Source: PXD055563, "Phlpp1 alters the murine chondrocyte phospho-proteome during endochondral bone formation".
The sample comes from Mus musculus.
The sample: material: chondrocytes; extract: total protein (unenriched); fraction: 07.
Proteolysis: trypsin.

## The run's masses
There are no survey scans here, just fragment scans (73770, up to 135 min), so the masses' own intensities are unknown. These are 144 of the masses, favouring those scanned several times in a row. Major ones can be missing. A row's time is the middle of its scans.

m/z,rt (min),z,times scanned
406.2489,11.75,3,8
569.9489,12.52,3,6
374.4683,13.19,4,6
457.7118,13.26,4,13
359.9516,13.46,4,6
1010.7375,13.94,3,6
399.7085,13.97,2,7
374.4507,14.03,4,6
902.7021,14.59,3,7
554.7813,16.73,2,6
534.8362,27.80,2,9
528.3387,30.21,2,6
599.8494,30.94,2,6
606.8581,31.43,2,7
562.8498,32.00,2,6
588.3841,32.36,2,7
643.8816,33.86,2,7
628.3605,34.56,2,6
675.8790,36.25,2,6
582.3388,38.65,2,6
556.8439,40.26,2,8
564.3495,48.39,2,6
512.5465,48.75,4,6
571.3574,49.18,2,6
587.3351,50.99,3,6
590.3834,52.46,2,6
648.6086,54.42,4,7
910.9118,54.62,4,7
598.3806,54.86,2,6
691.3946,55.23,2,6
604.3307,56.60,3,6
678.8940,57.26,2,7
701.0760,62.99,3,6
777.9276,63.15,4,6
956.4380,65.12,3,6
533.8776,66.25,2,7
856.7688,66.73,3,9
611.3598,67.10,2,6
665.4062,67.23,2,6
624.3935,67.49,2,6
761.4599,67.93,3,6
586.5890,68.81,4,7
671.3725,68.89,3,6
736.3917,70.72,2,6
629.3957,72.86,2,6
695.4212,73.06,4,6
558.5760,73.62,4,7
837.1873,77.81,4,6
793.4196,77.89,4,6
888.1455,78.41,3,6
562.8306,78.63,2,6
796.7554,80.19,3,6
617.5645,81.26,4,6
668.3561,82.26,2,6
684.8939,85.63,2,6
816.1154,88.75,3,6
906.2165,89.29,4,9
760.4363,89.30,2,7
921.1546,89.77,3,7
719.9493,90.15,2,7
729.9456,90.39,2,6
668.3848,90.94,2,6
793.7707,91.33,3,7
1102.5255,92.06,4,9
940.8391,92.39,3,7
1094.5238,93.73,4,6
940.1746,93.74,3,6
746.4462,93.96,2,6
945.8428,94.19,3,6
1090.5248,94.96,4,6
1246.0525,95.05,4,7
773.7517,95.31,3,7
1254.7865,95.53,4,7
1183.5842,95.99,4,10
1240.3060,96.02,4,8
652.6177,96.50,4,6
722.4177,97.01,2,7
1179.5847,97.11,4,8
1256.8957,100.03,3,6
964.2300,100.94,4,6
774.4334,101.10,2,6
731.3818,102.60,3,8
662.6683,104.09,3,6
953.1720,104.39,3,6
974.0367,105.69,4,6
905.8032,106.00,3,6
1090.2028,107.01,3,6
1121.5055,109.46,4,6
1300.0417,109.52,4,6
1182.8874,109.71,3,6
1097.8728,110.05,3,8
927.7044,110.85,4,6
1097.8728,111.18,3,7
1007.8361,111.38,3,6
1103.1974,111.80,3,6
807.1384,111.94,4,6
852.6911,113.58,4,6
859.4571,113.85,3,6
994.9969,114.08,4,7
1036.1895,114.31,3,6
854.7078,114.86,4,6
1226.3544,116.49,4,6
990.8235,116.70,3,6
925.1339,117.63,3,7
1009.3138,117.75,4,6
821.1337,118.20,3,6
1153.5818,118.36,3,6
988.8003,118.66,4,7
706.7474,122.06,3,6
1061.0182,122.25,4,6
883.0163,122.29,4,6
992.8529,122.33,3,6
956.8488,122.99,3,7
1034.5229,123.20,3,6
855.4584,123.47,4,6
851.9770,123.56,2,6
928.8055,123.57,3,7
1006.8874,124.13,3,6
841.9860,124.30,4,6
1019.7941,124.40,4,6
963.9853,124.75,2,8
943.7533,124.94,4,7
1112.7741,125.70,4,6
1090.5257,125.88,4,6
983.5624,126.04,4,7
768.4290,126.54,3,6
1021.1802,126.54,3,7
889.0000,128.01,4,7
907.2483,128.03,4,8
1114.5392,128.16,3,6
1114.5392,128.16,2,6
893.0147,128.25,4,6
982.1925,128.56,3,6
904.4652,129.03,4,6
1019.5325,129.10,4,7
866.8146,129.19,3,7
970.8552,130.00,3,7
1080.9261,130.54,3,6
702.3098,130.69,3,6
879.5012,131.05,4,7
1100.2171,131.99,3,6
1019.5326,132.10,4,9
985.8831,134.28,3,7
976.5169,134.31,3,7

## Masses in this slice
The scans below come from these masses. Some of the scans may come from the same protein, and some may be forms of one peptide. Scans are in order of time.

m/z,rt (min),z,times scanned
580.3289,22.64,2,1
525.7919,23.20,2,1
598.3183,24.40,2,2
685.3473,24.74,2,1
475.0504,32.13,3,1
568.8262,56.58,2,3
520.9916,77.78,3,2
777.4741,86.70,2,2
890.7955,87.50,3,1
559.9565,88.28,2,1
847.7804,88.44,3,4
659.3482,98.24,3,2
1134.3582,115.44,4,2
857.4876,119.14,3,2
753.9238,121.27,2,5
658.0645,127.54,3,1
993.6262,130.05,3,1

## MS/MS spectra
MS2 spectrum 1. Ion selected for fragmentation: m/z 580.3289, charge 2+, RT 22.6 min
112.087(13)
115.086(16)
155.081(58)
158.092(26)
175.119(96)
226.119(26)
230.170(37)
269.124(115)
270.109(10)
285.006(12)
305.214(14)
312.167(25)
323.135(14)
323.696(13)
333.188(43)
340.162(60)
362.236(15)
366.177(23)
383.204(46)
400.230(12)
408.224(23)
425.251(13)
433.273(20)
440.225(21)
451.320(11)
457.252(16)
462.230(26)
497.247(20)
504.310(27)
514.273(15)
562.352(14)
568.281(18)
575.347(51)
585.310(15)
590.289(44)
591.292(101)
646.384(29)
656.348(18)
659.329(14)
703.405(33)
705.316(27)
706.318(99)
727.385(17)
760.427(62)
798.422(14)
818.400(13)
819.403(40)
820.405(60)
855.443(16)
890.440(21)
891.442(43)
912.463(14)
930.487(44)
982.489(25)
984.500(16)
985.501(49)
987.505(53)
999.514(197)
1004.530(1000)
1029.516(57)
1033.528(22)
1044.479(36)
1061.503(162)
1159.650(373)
Match: (+304.21)-GAAAAGGPQR [secure, 99%]
Assigned peaks:
175.119  y1
400.230  y3
457.252  y4
514.273  y5
585.310  y6
656.348  y7
727.385  y8
798.422  y9
362.236  b1
433.273  b2
504.310  b3
575.347  b4
646.384  b5
703.405  b6
760.427  b7
158.092  y1-NH3
383.204  y3-NH3
440.225  y4-NH3
497.247  y5-NH3
568.281  y6-NH3
1159.650  precursor
112.087  immonium R-NH3
305.214  whole tag

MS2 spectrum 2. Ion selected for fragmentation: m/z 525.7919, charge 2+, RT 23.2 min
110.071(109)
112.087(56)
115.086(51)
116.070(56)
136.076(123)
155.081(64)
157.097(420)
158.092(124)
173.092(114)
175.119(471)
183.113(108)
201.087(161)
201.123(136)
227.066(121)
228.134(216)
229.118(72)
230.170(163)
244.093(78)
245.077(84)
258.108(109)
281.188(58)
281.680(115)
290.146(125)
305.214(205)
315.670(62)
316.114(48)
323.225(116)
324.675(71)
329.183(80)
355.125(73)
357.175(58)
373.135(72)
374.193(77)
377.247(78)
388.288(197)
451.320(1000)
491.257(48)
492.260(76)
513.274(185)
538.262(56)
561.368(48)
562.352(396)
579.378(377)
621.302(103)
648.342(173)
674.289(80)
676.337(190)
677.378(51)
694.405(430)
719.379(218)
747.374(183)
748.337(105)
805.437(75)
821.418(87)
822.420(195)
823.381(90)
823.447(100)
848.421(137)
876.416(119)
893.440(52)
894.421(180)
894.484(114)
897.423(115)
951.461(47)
Match: VGAEDQK(+304.21) [secure, 98%]
Assigned peaks:
451.320  y1
579.378  y2
694.405  y3
823.447  y4
894.484  y5
157.097  b2
228.134  b3
357.175  b4
561.368  y2-H2O
562.352  y2-NH3
677.378  y3-NH3
805.437  y4-H2O
329.183  a4
258.108  internal GAE
316.114  internal AED
355.125  internal EDQ-H2O
373.135  internal EDQ
305.214  whole tag

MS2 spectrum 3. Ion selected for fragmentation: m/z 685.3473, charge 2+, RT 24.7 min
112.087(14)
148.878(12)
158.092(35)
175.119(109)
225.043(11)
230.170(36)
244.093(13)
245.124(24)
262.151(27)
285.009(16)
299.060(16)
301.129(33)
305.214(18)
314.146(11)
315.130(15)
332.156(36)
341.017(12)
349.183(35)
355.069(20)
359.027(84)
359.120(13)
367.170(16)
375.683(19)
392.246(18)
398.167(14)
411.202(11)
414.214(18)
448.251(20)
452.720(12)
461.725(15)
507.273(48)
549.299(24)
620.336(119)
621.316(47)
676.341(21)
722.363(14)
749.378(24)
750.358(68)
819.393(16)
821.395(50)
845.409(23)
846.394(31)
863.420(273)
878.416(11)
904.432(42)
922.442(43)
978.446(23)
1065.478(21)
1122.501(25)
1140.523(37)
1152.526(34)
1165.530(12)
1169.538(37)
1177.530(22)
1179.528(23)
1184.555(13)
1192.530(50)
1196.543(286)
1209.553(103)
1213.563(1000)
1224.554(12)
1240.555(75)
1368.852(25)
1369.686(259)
Match: (+304.21)-SDNEATVSSR [secure, 99%]
Assigned peaks:
175.119  y1
262.151  y2
349.183  y3
448.251  y4
549.299  y5
620.336  y6
749.378  y7
863.420  y8
978.446  y9
392.246  b1
507.273  b2
621.316  b3
750.358  b4
821.395  b5
922.442  b6
158.092  y1-NH3
245.124  y2-NH3
332.156  y3-NH3
845.409  y8-H2O
846.394  y8-NH3
904.432  b6-H2O
722.363  a4
676.341  precursor-H2O(2+)
1369.686  precursor
315.130  internal NEA
359.120  internal DNE
112.087  immonium R-NH3
305.214  whole tag

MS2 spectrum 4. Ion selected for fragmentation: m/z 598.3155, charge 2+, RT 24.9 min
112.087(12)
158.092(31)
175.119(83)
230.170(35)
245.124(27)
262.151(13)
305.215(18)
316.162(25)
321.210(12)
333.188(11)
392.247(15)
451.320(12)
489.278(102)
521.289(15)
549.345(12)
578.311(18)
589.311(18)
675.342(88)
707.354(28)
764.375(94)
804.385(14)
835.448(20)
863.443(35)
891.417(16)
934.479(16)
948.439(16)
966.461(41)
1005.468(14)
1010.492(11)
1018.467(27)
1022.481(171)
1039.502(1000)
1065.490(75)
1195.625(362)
Match: (+304.21)-SEGEGVASR [secure, 99%]
Assigned peaks:
175.119  y1
262.151  y2
333.188  y3
489.278  y5
675.342  y7
804.385  y8
392.247  b1
521.289  b2
578.311  b3
707.354  b4
764.375  b5
863.443  b6
934.479  b7
158.092  y1-NH3
245.124  y2-NH3
316.162  y3-NH3
835.448  a6
589.311  precursor-H2O(2+)
1195.625  precursor
112.087  immonium R-NH3
305.215  whole tag

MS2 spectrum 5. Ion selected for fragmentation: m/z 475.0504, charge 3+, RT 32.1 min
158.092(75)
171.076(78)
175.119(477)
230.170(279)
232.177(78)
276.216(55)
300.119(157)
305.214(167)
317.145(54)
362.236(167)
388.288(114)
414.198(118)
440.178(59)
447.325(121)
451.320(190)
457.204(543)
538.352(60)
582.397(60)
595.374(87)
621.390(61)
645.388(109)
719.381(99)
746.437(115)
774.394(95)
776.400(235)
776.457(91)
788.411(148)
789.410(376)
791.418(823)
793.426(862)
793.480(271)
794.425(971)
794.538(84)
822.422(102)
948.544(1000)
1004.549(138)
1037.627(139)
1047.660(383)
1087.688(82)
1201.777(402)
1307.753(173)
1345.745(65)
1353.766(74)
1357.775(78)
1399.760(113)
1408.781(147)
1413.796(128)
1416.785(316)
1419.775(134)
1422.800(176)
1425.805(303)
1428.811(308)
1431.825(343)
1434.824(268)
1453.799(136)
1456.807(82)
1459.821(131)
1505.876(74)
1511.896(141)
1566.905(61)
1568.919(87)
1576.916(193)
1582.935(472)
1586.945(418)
Match: no peptide assigned

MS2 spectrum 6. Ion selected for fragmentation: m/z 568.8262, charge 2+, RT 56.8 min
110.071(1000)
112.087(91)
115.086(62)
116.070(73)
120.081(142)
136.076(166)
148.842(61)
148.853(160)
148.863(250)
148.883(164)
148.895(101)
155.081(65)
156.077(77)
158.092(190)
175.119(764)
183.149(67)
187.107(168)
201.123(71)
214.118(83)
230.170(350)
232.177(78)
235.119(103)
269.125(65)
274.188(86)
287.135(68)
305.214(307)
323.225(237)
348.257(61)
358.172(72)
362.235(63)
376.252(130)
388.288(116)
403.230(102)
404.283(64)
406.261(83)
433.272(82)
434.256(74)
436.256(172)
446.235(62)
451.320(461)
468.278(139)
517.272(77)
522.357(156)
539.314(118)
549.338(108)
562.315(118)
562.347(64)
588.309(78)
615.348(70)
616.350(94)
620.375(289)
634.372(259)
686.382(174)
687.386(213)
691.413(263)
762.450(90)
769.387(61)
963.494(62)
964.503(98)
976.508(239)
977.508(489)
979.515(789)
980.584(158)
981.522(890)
Match: (+304.21)-MLAAAAER [secure, 99%]
Assigned peaks:
175.119  y1
446.235  y4
517.272  y5
588.309  y6
436.256  b1
549.338  b2
620.375  b3
691.413  b4
762.450  b5
158.092  y1-NH3
287.135  y2-NH3
358.172  y3-NH3
112.087  immonium R-NH3
305.214  whole tag

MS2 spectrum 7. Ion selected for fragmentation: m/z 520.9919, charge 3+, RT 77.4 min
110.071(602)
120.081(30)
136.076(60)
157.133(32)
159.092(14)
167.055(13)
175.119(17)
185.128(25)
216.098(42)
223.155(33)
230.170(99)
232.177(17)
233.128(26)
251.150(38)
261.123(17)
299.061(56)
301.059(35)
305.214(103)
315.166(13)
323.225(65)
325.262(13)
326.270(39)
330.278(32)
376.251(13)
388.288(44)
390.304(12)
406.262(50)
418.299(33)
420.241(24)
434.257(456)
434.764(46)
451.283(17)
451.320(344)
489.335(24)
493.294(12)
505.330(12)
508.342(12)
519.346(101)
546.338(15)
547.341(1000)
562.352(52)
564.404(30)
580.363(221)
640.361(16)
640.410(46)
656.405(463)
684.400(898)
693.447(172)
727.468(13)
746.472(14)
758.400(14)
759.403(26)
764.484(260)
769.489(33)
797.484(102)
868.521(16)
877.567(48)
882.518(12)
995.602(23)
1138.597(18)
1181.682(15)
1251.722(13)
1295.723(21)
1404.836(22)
Match: (+304.21)-ELHIALEK(+304.21) [secure, 99%]
Assigned peaks:
451.320  y1
580.363  y2
693.447  y3
764.484  y4
877.567  y5
434.257  b1
547.341  b2
684.400  b3
797.484  b4
868.521  b5
434.764  b5(2+)
562.352  y2-H2O
746.472  y4-H2O
406.262  a1
519.346  a2
656.405  a3
769.489  a4
157.133  internal IA-CO
185.128  internal IA
223.155  internal LH-CO
251.150  internal LH
110.071  immonium H
305.214  whole tag

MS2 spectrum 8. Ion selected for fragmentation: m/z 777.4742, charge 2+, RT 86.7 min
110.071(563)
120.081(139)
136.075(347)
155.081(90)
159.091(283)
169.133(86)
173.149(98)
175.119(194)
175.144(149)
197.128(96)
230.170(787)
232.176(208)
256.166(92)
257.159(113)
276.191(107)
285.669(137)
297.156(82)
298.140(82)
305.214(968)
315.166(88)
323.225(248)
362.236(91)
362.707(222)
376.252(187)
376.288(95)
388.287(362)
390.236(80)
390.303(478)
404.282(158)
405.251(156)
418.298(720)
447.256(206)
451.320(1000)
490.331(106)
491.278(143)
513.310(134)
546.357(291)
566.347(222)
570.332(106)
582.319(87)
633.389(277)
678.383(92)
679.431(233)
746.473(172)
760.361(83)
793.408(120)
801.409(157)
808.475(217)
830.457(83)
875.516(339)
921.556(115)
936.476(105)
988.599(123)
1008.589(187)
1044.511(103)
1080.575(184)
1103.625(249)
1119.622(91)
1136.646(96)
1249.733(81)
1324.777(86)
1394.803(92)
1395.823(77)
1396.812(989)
Match: (+304.21)-IQSLELDK(+304.21) [secure, 99%]
Assigned peaks:
451.320  y1
566.347  y2
679.431  y3
808.475  y4
921.556  y5
1008.589  y6
1136.646  y7
418.298  b1
546.357  b2
633.389  b3
746.473  b4
875.516  b5
988.599  b6
1103.625  b7
1119.622  y7-NH3
390.303  a1
305.214  whole tag

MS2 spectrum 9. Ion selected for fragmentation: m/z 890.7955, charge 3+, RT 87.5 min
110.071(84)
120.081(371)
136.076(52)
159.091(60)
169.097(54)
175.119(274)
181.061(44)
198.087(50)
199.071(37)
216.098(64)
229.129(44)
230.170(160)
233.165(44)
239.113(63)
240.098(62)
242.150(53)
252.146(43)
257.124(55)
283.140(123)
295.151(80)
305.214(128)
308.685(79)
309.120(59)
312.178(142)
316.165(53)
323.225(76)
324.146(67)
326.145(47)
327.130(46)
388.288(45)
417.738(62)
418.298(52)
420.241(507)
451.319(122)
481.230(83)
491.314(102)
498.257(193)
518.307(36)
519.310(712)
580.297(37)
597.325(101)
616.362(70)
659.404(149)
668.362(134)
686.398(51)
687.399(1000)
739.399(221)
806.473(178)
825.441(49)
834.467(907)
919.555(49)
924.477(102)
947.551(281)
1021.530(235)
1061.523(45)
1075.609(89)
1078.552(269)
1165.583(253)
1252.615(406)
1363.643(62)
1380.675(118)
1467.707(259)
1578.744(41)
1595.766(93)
Match: (+304.21)-DVPAFLQQSQSSGPGQAAVWHR [secure, 99%]
Assigned peaks:
175.119  y1
312.178  y2
498.257  y3
597.325  y4
668.362  y5
739.399  y6
924.477  y8
1021.530  y9
1078.552  y10
1165.583  y11
1252.615  y12
1380.675  y13
1467.707  y14
1595.766  y15
420.241  b1
519.310  b2
616.362  b3
687.399  b4
834.467  b5
947.551  b6
1075.609  b7
295.151  y2-NH3
481.230  y3-NH3
580.297  y4-NH3
1061.523  y10-NH3
1363.643  y13-NH3
1578.744  y15-NH3
491.314  a2
659.404  a4
806.473  a5
919.555  a6
169.097  internal PA
198.087  internal QS-H2O
216.098  internal QS
229.129  internal QQ-CO
242.150  internal LQ
257.124  internal QQ
283.140  internal PGQ
316.165  internal PAF
324.146  internal WH
110.071  immonium H
120.081  immonium F
159.091  immonium W
305.214  whole tag

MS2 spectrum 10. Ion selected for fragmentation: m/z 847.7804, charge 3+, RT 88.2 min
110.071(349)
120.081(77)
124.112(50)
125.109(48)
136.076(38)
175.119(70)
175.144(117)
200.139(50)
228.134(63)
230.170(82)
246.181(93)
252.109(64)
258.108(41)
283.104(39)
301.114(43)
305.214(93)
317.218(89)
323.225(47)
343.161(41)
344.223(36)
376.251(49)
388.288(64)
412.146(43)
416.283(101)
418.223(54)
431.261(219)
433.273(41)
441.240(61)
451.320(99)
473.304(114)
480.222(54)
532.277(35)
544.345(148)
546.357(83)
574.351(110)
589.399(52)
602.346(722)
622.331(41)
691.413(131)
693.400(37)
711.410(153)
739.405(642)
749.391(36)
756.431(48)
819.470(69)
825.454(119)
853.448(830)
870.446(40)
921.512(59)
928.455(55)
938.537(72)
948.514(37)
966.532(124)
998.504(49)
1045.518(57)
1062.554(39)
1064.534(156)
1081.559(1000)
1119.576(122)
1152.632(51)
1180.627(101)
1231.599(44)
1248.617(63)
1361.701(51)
Match: no reliable match

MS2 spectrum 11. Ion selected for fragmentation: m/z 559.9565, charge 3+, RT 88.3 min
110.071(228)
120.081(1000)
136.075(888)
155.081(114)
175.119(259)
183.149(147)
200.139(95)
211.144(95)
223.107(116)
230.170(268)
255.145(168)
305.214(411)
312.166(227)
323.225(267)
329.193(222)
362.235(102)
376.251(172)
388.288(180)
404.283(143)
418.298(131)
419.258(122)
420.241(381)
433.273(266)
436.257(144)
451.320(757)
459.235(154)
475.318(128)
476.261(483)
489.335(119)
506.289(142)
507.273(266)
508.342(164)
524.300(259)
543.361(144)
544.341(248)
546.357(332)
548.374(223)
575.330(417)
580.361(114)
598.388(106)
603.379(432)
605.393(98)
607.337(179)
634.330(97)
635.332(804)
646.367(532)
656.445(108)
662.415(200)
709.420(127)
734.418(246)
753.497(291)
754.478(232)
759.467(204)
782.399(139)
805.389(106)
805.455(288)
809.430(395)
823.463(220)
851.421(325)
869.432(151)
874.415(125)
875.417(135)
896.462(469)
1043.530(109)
Match: (+304.21)-DSQFSYAVFGPR [secure, 99%]
Assigned peaks:
175.119  y1
329.193  y3
476.261  y4
575.330  y5
646.367  y6
809.430  y7
896.462  y8
1043.530  y9
420.241  b1
507.273  b2
635.332  b3
782.399  b4
869.432  b5
255.145  y2-NH3
312.166  y3-NH3
459.235  y4-NH3
851.421  b5-H2O
607.337  a3
155.081  internal GP
120.081  immonium F
136.075  immonium Y
305.214  whole tag
Probably co-isolated: (+304.21)-ALNMAIPGGPK(+304.21) (3+, m/z 559.67): y1 451.320, b2 489.335, y2 548.374, b3 603.379, y3 605.393, y4 662.415, b4 734.418, y5 759.467, b5 805.455

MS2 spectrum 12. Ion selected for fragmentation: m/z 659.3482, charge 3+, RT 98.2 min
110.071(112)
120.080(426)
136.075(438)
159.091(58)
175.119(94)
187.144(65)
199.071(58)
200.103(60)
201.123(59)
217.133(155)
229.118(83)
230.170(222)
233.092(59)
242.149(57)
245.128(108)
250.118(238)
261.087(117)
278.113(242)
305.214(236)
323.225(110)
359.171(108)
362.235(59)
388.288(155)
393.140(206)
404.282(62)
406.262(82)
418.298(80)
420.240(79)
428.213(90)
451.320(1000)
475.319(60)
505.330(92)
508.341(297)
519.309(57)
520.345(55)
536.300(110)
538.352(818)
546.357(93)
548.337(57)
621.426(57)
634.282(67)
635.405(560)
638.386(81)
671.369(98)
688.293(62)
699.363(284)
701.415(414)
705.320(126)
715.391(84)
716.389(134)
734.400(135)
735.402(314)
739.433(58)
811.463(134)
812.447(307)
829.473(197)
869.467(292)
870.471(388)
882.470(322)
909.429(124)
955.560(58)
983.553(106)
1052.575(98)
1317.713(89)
Match: unidentified

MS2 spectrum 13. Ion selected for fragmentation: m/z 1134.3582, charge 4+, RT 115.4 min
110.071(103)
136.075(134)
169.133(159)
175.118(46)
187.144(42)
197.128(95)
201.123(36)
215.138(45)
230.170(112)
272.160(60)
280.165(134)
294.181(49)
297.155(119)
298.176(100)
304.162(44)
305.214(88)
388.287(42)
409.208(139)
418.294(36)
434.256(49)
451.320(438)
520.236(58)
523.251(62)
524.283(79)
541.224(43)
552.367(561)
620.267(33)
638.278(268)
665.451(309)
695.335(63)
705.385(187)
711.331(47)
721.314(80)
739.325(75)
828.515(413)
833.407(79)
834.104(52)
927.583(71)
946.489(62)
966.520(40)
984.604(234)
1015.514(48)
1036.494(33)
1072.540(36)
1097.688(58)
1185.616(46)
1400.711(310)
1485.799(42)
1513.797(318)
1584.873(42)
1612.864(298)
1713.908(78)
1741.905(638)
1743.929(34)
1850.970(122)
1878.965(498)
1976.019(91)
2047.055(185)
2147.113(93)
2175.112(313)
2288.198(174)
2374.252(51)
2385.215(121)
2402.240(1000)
Match: (+304.21)-REDYFGITNLVEHPAQLNPPVDNDTPVTLGVYLTK(+304.21) [secure, 99%]
Assigned peaks:
451.320  y1
552.367  y2
665.451  y3
828.515  y4
927.583  y5
984.604  y6
1097.688  y7
705.385  b3
1015.514  b5
1072.540  b6
1185.616  b7
1400.711  b9
1513.797  b10
1612.864  b11
1741.905  b12
1878.965  b13
1976.019  b14
2047.055  b15
2175.112  b16
2288.198  b17
2402.240  b18
2385.215  b18-NH3
1485.799  a10
1584.873  a11
1713.908  a12
1850.970  a13
2147.113  a16
2374.252  a18
169.133  internal PV-CO
187.144  internal IT-CO
197.128  internal PV
201.123  internal VT
215.138  internal IT
272.160  internal GIT
280.165  internal TPV-H2O
294.181  internal PPV
297.155  internal PAQ
298.176  internal TPV
409.208  internal PPVD
523.251  internal PPVDN
524.283  internal PAQLN
541.224  internal PVDND
638.278  internal PPVDND
110.071  immonium H
136.075  immonium Y
305.214  whole tag

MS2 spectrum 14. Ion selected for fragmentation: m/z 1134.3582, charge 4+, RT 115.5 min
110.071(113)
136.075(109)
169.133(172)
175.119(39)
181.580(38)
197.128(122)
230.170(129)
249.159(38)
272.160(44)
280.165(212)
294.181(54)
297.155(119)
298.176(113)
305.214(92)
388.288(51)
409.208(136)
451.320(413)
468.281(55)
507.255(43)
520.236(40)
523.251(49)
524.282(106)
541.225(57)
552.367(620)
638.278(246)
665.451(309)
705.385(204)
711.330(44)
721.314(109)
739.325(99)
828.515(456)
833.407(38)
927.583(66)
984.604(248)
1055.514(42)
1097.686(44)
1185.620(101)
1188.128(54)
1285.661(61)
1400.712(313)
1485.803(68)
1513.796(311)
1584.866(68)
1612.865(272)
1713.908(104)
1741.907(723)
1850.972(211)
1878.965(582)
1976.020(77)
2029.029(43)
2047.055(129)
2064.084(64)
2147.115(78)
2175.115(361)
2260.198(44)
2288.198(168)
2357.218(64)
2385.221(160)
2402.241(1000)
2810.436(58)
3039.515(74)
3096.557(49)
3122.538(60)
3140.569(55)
Same precursor as scan 13 and at about the same time. Shared peaks include scan 13's b18, y1, y2, y3, y4, y5, y6 and y7.
Match: (+304.21)-REDYFGITNLVEHPAQLNPPVDNDTPVTLGVYLTK(+304.21) [secure, 99%]
Assigned peaks:
451.320  y1
552.367  y2
665.451  y3
828.515  y4
927.583  y5
984.604  y6
1097.686  y7
705.385  b3
1185.620  b7
1400.712  b9
1513.796  b10
1612.865  b11
1741.907  b12
1878.965  b13
1976.020  b14
2047.055  b15
2175.115  b16
2288.198  b17
2402.241  b18
2810.436  b22
3039.515  b24
3140.569  b25
1055.514  b6-NH3
2029.029  b15-H2O
2385.221  b18-NH3
3122.538  b25-H2O
1485.803  a10
1584.866  a11
1713.908  a12
1850.972  a13
2147.115  a16
2260.198  a17
169.133  internal PV-CO
197.128  internal PV
272.160  internal GIT
280.165  internal TPV-H2O
294.181  internal PPV
297.155  internal PAQ
298.176  internal TPV
409.208  internal PPVD
468.281  internal PVTLG
523.251  internal PPVDN
524.282  internal PAQLN
541.225  internal PVDND
638.278  internal PPVDND
110.071  immonium H
136.075  immonium Y
305.214  whole tag

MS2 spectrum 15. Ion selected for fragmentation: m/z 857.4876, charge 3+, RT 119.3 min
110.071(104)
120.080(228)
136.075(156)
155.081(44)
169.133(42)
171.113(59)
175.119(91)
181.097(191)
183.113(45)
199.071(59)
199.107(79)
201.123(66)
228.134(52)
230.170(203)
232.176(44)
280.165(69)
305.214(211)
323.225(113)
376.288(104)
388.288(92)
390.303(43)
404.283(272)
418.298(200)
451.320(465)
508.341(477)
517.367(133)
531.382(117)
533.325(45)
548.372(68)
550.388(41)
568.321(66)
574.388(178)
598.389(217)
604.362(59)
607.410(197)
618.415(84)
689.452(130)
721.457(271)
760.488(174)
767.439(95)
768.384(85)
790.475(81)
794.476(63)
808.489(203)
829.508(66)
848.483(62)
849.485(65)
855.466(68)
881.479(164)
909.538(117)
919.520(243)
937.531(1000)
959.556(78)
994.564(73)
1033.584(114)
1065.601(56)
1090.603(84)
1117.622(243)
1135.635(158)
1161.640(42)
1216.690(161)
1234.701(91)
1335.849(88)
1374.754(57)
Match: (+304.21)-VLGFSEPTVVTAALNC(+57.02)VGK(+304.21) [secure, 99%]
Assigned peaks:
451.320  y1
508.341  y2
607.410  y3
767.439  y4
881.479  y5
994.564  y6
1065.601  y7
404.283  b1
517.367  b2
574.388  b3
721.457  b4
808.489  b5
937.531  b6
1135.635  b8
1234.701  b9
790.475  b5-H2O
919.520  b6-H2O
1117.622  b8-H2O
1216.690  b9-H2O
376.288  a1
909.538  a6
171.113  internal LG
181.097  internal PT-H2O
183.113  internal TV-H2O
199.107  internal PT
201.123  internal TV
228.134  internal LN
120.080  immonium F
305.214  whole tag

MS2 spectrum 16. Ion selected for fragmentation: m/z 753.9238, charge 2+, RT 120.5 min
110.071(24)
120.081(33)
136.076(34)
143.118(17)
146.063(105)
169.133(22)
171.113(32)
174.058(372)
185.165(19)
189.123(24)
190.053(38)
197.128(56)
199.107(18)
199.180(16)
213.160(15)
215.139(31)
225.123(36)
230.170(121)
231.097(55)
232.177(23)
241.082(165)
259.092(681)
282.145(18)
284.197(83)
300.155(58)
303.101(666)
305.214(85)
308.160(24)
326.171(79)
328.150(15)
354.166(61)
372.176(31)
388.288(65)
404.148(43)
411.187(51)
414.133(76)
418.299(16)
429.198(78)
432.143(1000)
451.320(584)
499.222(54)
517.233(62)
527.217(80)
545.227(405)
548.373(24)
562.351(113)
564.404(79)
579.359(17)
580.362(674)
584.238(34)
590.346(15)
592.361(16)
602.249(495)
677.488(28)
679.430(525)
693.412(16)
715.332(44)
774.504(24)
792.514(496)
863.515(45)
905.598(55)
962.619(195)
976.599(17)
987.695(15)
Match: (+42.01)-MEEIGILVEK(+304.21) [secure, 99%]
Assigned peaks:
451.320  y1
580.362  y2
679.430  y3
792.514  y4
905.598  y5
962.619  y6
174.058  b1
303.101  b2
432.143  b3
545.227  b4
602.249  b5
715.332  b6
562.351  y2-H2O
774.504  y4-H2O
414.133  b3-H2O
527.217  b4-H2O
584.238  b5-H2O
146.063  a1
404.148  a3
517.233  a4
143.118  internal IG-CO
171.113  internal IG
185.165  internal LV-CO
213.160  internal LV
231.097  internal EE-CO
241.082  internal EE-H2O
259.092  internal EE
282.145  internal EIG-H2O
284.197  internal IGI
300.155  internal EIG
354.166  internal EEI-H2O
372.176  internal EEI
429.198  internal EEIG
305.214  whole tag
Probably co-isolated: (+304.21)-STVTIGLVQALTAHLK(+304.21) (3+, m/z 754.13): y2 564.404, b3 592.361, b4 693.412, b6 863.515, b7 976.599

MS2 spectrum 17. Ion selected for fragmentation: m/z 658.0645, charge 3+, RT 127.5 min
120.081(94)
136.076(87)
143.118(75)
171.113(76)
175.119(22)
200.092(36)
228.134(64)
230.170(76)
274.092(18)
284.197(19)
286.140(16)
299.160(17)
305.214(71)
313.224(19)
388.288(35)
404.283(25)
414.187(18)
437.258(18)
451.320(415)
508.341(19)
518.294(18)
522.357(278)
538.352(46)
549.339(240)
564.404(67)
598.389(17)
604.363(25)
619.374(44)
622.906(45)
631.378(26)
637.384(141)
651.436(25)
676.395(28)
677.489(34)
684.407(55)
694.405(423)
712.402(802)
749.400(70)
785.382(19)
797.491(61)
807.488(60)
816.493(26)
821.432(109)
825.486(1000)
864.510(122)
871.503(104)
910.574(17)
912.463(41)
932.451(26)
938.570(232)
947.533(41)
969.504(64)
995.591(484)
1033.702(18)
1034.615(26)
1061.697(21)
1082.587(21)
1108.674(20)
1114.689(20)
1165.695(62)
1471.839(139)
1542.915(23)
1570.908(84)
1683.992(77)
Match: (+304.21)-MLYLIGLGLGDAK(+304.21) [secure, 99%]
Assigned peaks:
451.320  y1
522.357  y2
637.384  y3
694.405  y4
807.488  y5
864.510  y6
1034.615  y8
549.339  b2
712.402  b3
825.486  b4
938.570  b5
995.591  b6
1108.674  b7
1165.695  b8
619.374  y3-H2O
676.395  y4-H2O
684.407  a3
797.491  a4
910.574  a5
143.118  internal IG-CO
171.113  internal IG
228.134  internal GLG
284.197  internal LIG
286.140  internal LGD
136.076  immonium Y
305.214  whole tag

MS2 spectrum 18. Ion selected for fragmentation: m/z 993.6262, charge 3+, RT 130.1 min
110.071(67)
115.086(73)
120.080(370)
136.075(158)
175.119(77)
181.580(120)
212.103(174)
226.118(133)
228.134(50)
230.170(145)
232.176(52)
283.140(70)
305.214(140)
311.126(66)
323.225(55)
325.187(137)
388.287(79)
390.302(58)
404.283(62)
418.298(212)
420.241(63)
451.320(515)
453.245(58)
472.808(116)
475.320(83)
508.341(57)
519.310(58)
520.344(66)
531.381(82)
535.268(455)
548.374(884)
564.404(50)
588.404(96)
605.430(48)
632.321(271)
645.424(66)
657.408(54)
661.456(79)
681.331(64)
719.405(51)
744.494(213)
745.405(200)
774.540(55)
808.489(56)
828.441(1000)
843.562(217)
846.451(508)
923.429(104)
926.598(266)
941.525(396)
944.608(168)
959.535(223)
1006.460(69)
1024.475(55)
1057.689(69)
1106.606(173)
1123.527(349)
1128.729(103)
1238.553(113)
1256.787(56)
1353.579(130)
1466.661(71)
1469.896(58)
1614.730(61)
Match: (+304.21)-LLGRVTIAQGGVLPNIQAVLLPK(+304.21) [secure, 99%]
Assigned peaks:
451.320  y1
548.374  y2
661.456  y3
774.540  y4
418.298  b1
531.381  b2
588.404  b3
744.494  b4
843.562  b5
944.608  b6
472.808  b6(2+)
1057.689  b7
1128.729  b8
1256.787  b9
657.408  b10(2+)
1469.896  b12
926.598  b6-H2O
520.344  b7-H2O(2+)
390.302  a1

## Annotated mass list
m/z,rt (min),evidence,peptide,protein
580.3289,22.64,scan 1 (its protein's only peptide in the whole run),(+304.21)-GAAAAGGPQR,Btbd1 (rests on one peptide)
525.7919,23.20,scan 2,VGAEDQK(+304.21),Dph5
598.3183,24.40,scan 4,(+304.21)-SEGEGVASR,Xrn1
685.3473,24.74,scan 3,(+304.21)-SDNEATVSSR,Xrn1
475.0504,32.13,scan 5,not assigned,-
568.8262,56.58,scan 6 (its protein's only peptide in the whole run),(+304.21)-MLAAAAER,Amfr (rests on one peptide)
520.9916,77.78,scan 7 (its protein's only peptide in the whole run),(+304.21)-ELHIALEK(+304.21),Slc30a5 (rests on one peptide)
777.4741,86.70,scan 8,(+304.21)-IQSLELDK(+304.21),Asap1
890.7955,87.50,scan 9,(+304.21)-DVPAFLQQSQSSGPGQAAVWHR,Psmd13
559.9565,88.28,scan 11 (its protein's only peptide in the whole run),(+304.21)-DSQFSYAVFGPR,Igsf8 (rests on one peptide)
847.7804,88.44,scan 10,not assigned,-
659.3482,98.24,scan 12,not assigned,-
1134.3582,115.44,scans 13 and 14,(+304.21)-REDYFGITNLVEHPAQLNPPVDNDTPVTLGVYLTK(+304.21),Prpf3
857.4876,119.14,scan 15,(+304.21)-VLGFSEPTVVTAALNC(+57.02)VGK(+304.21),Prpf3
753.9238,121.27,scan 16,(+42.01)-MEEIGILVEK(+304.21),Psmc4
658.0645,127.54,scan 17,(+304.21)-MLYLIGLGLGDAK(+304.21),Dph5
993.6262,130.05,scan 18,(+304.21)-LLGRVTIAQGGVLPNIQAVLLPK(+304.21),H2ac4 (or a close relative)

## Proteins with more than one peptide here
- Scans 2 and 17: 2 peptides of Diphthine methyl ester synthase (Dph5, Q9CWQ0). These scans cover residues 1-13 and 225-231 of its 281 residues.
- Scans 3 and 4: 2 peptides of 5'-3' exoribonuclease 1 (Xrn1, P97789). These scans cover residues 405-413 and 1415-1424 of its 1719 residues.
- Scans 13, 14 and 15: 2 peptides of U4/U6 small nuclear ribonucleoprotein Prp3 (Prpf3, Q922U1). These scans cover residues 22-40 and 408-442 of its 683 residues.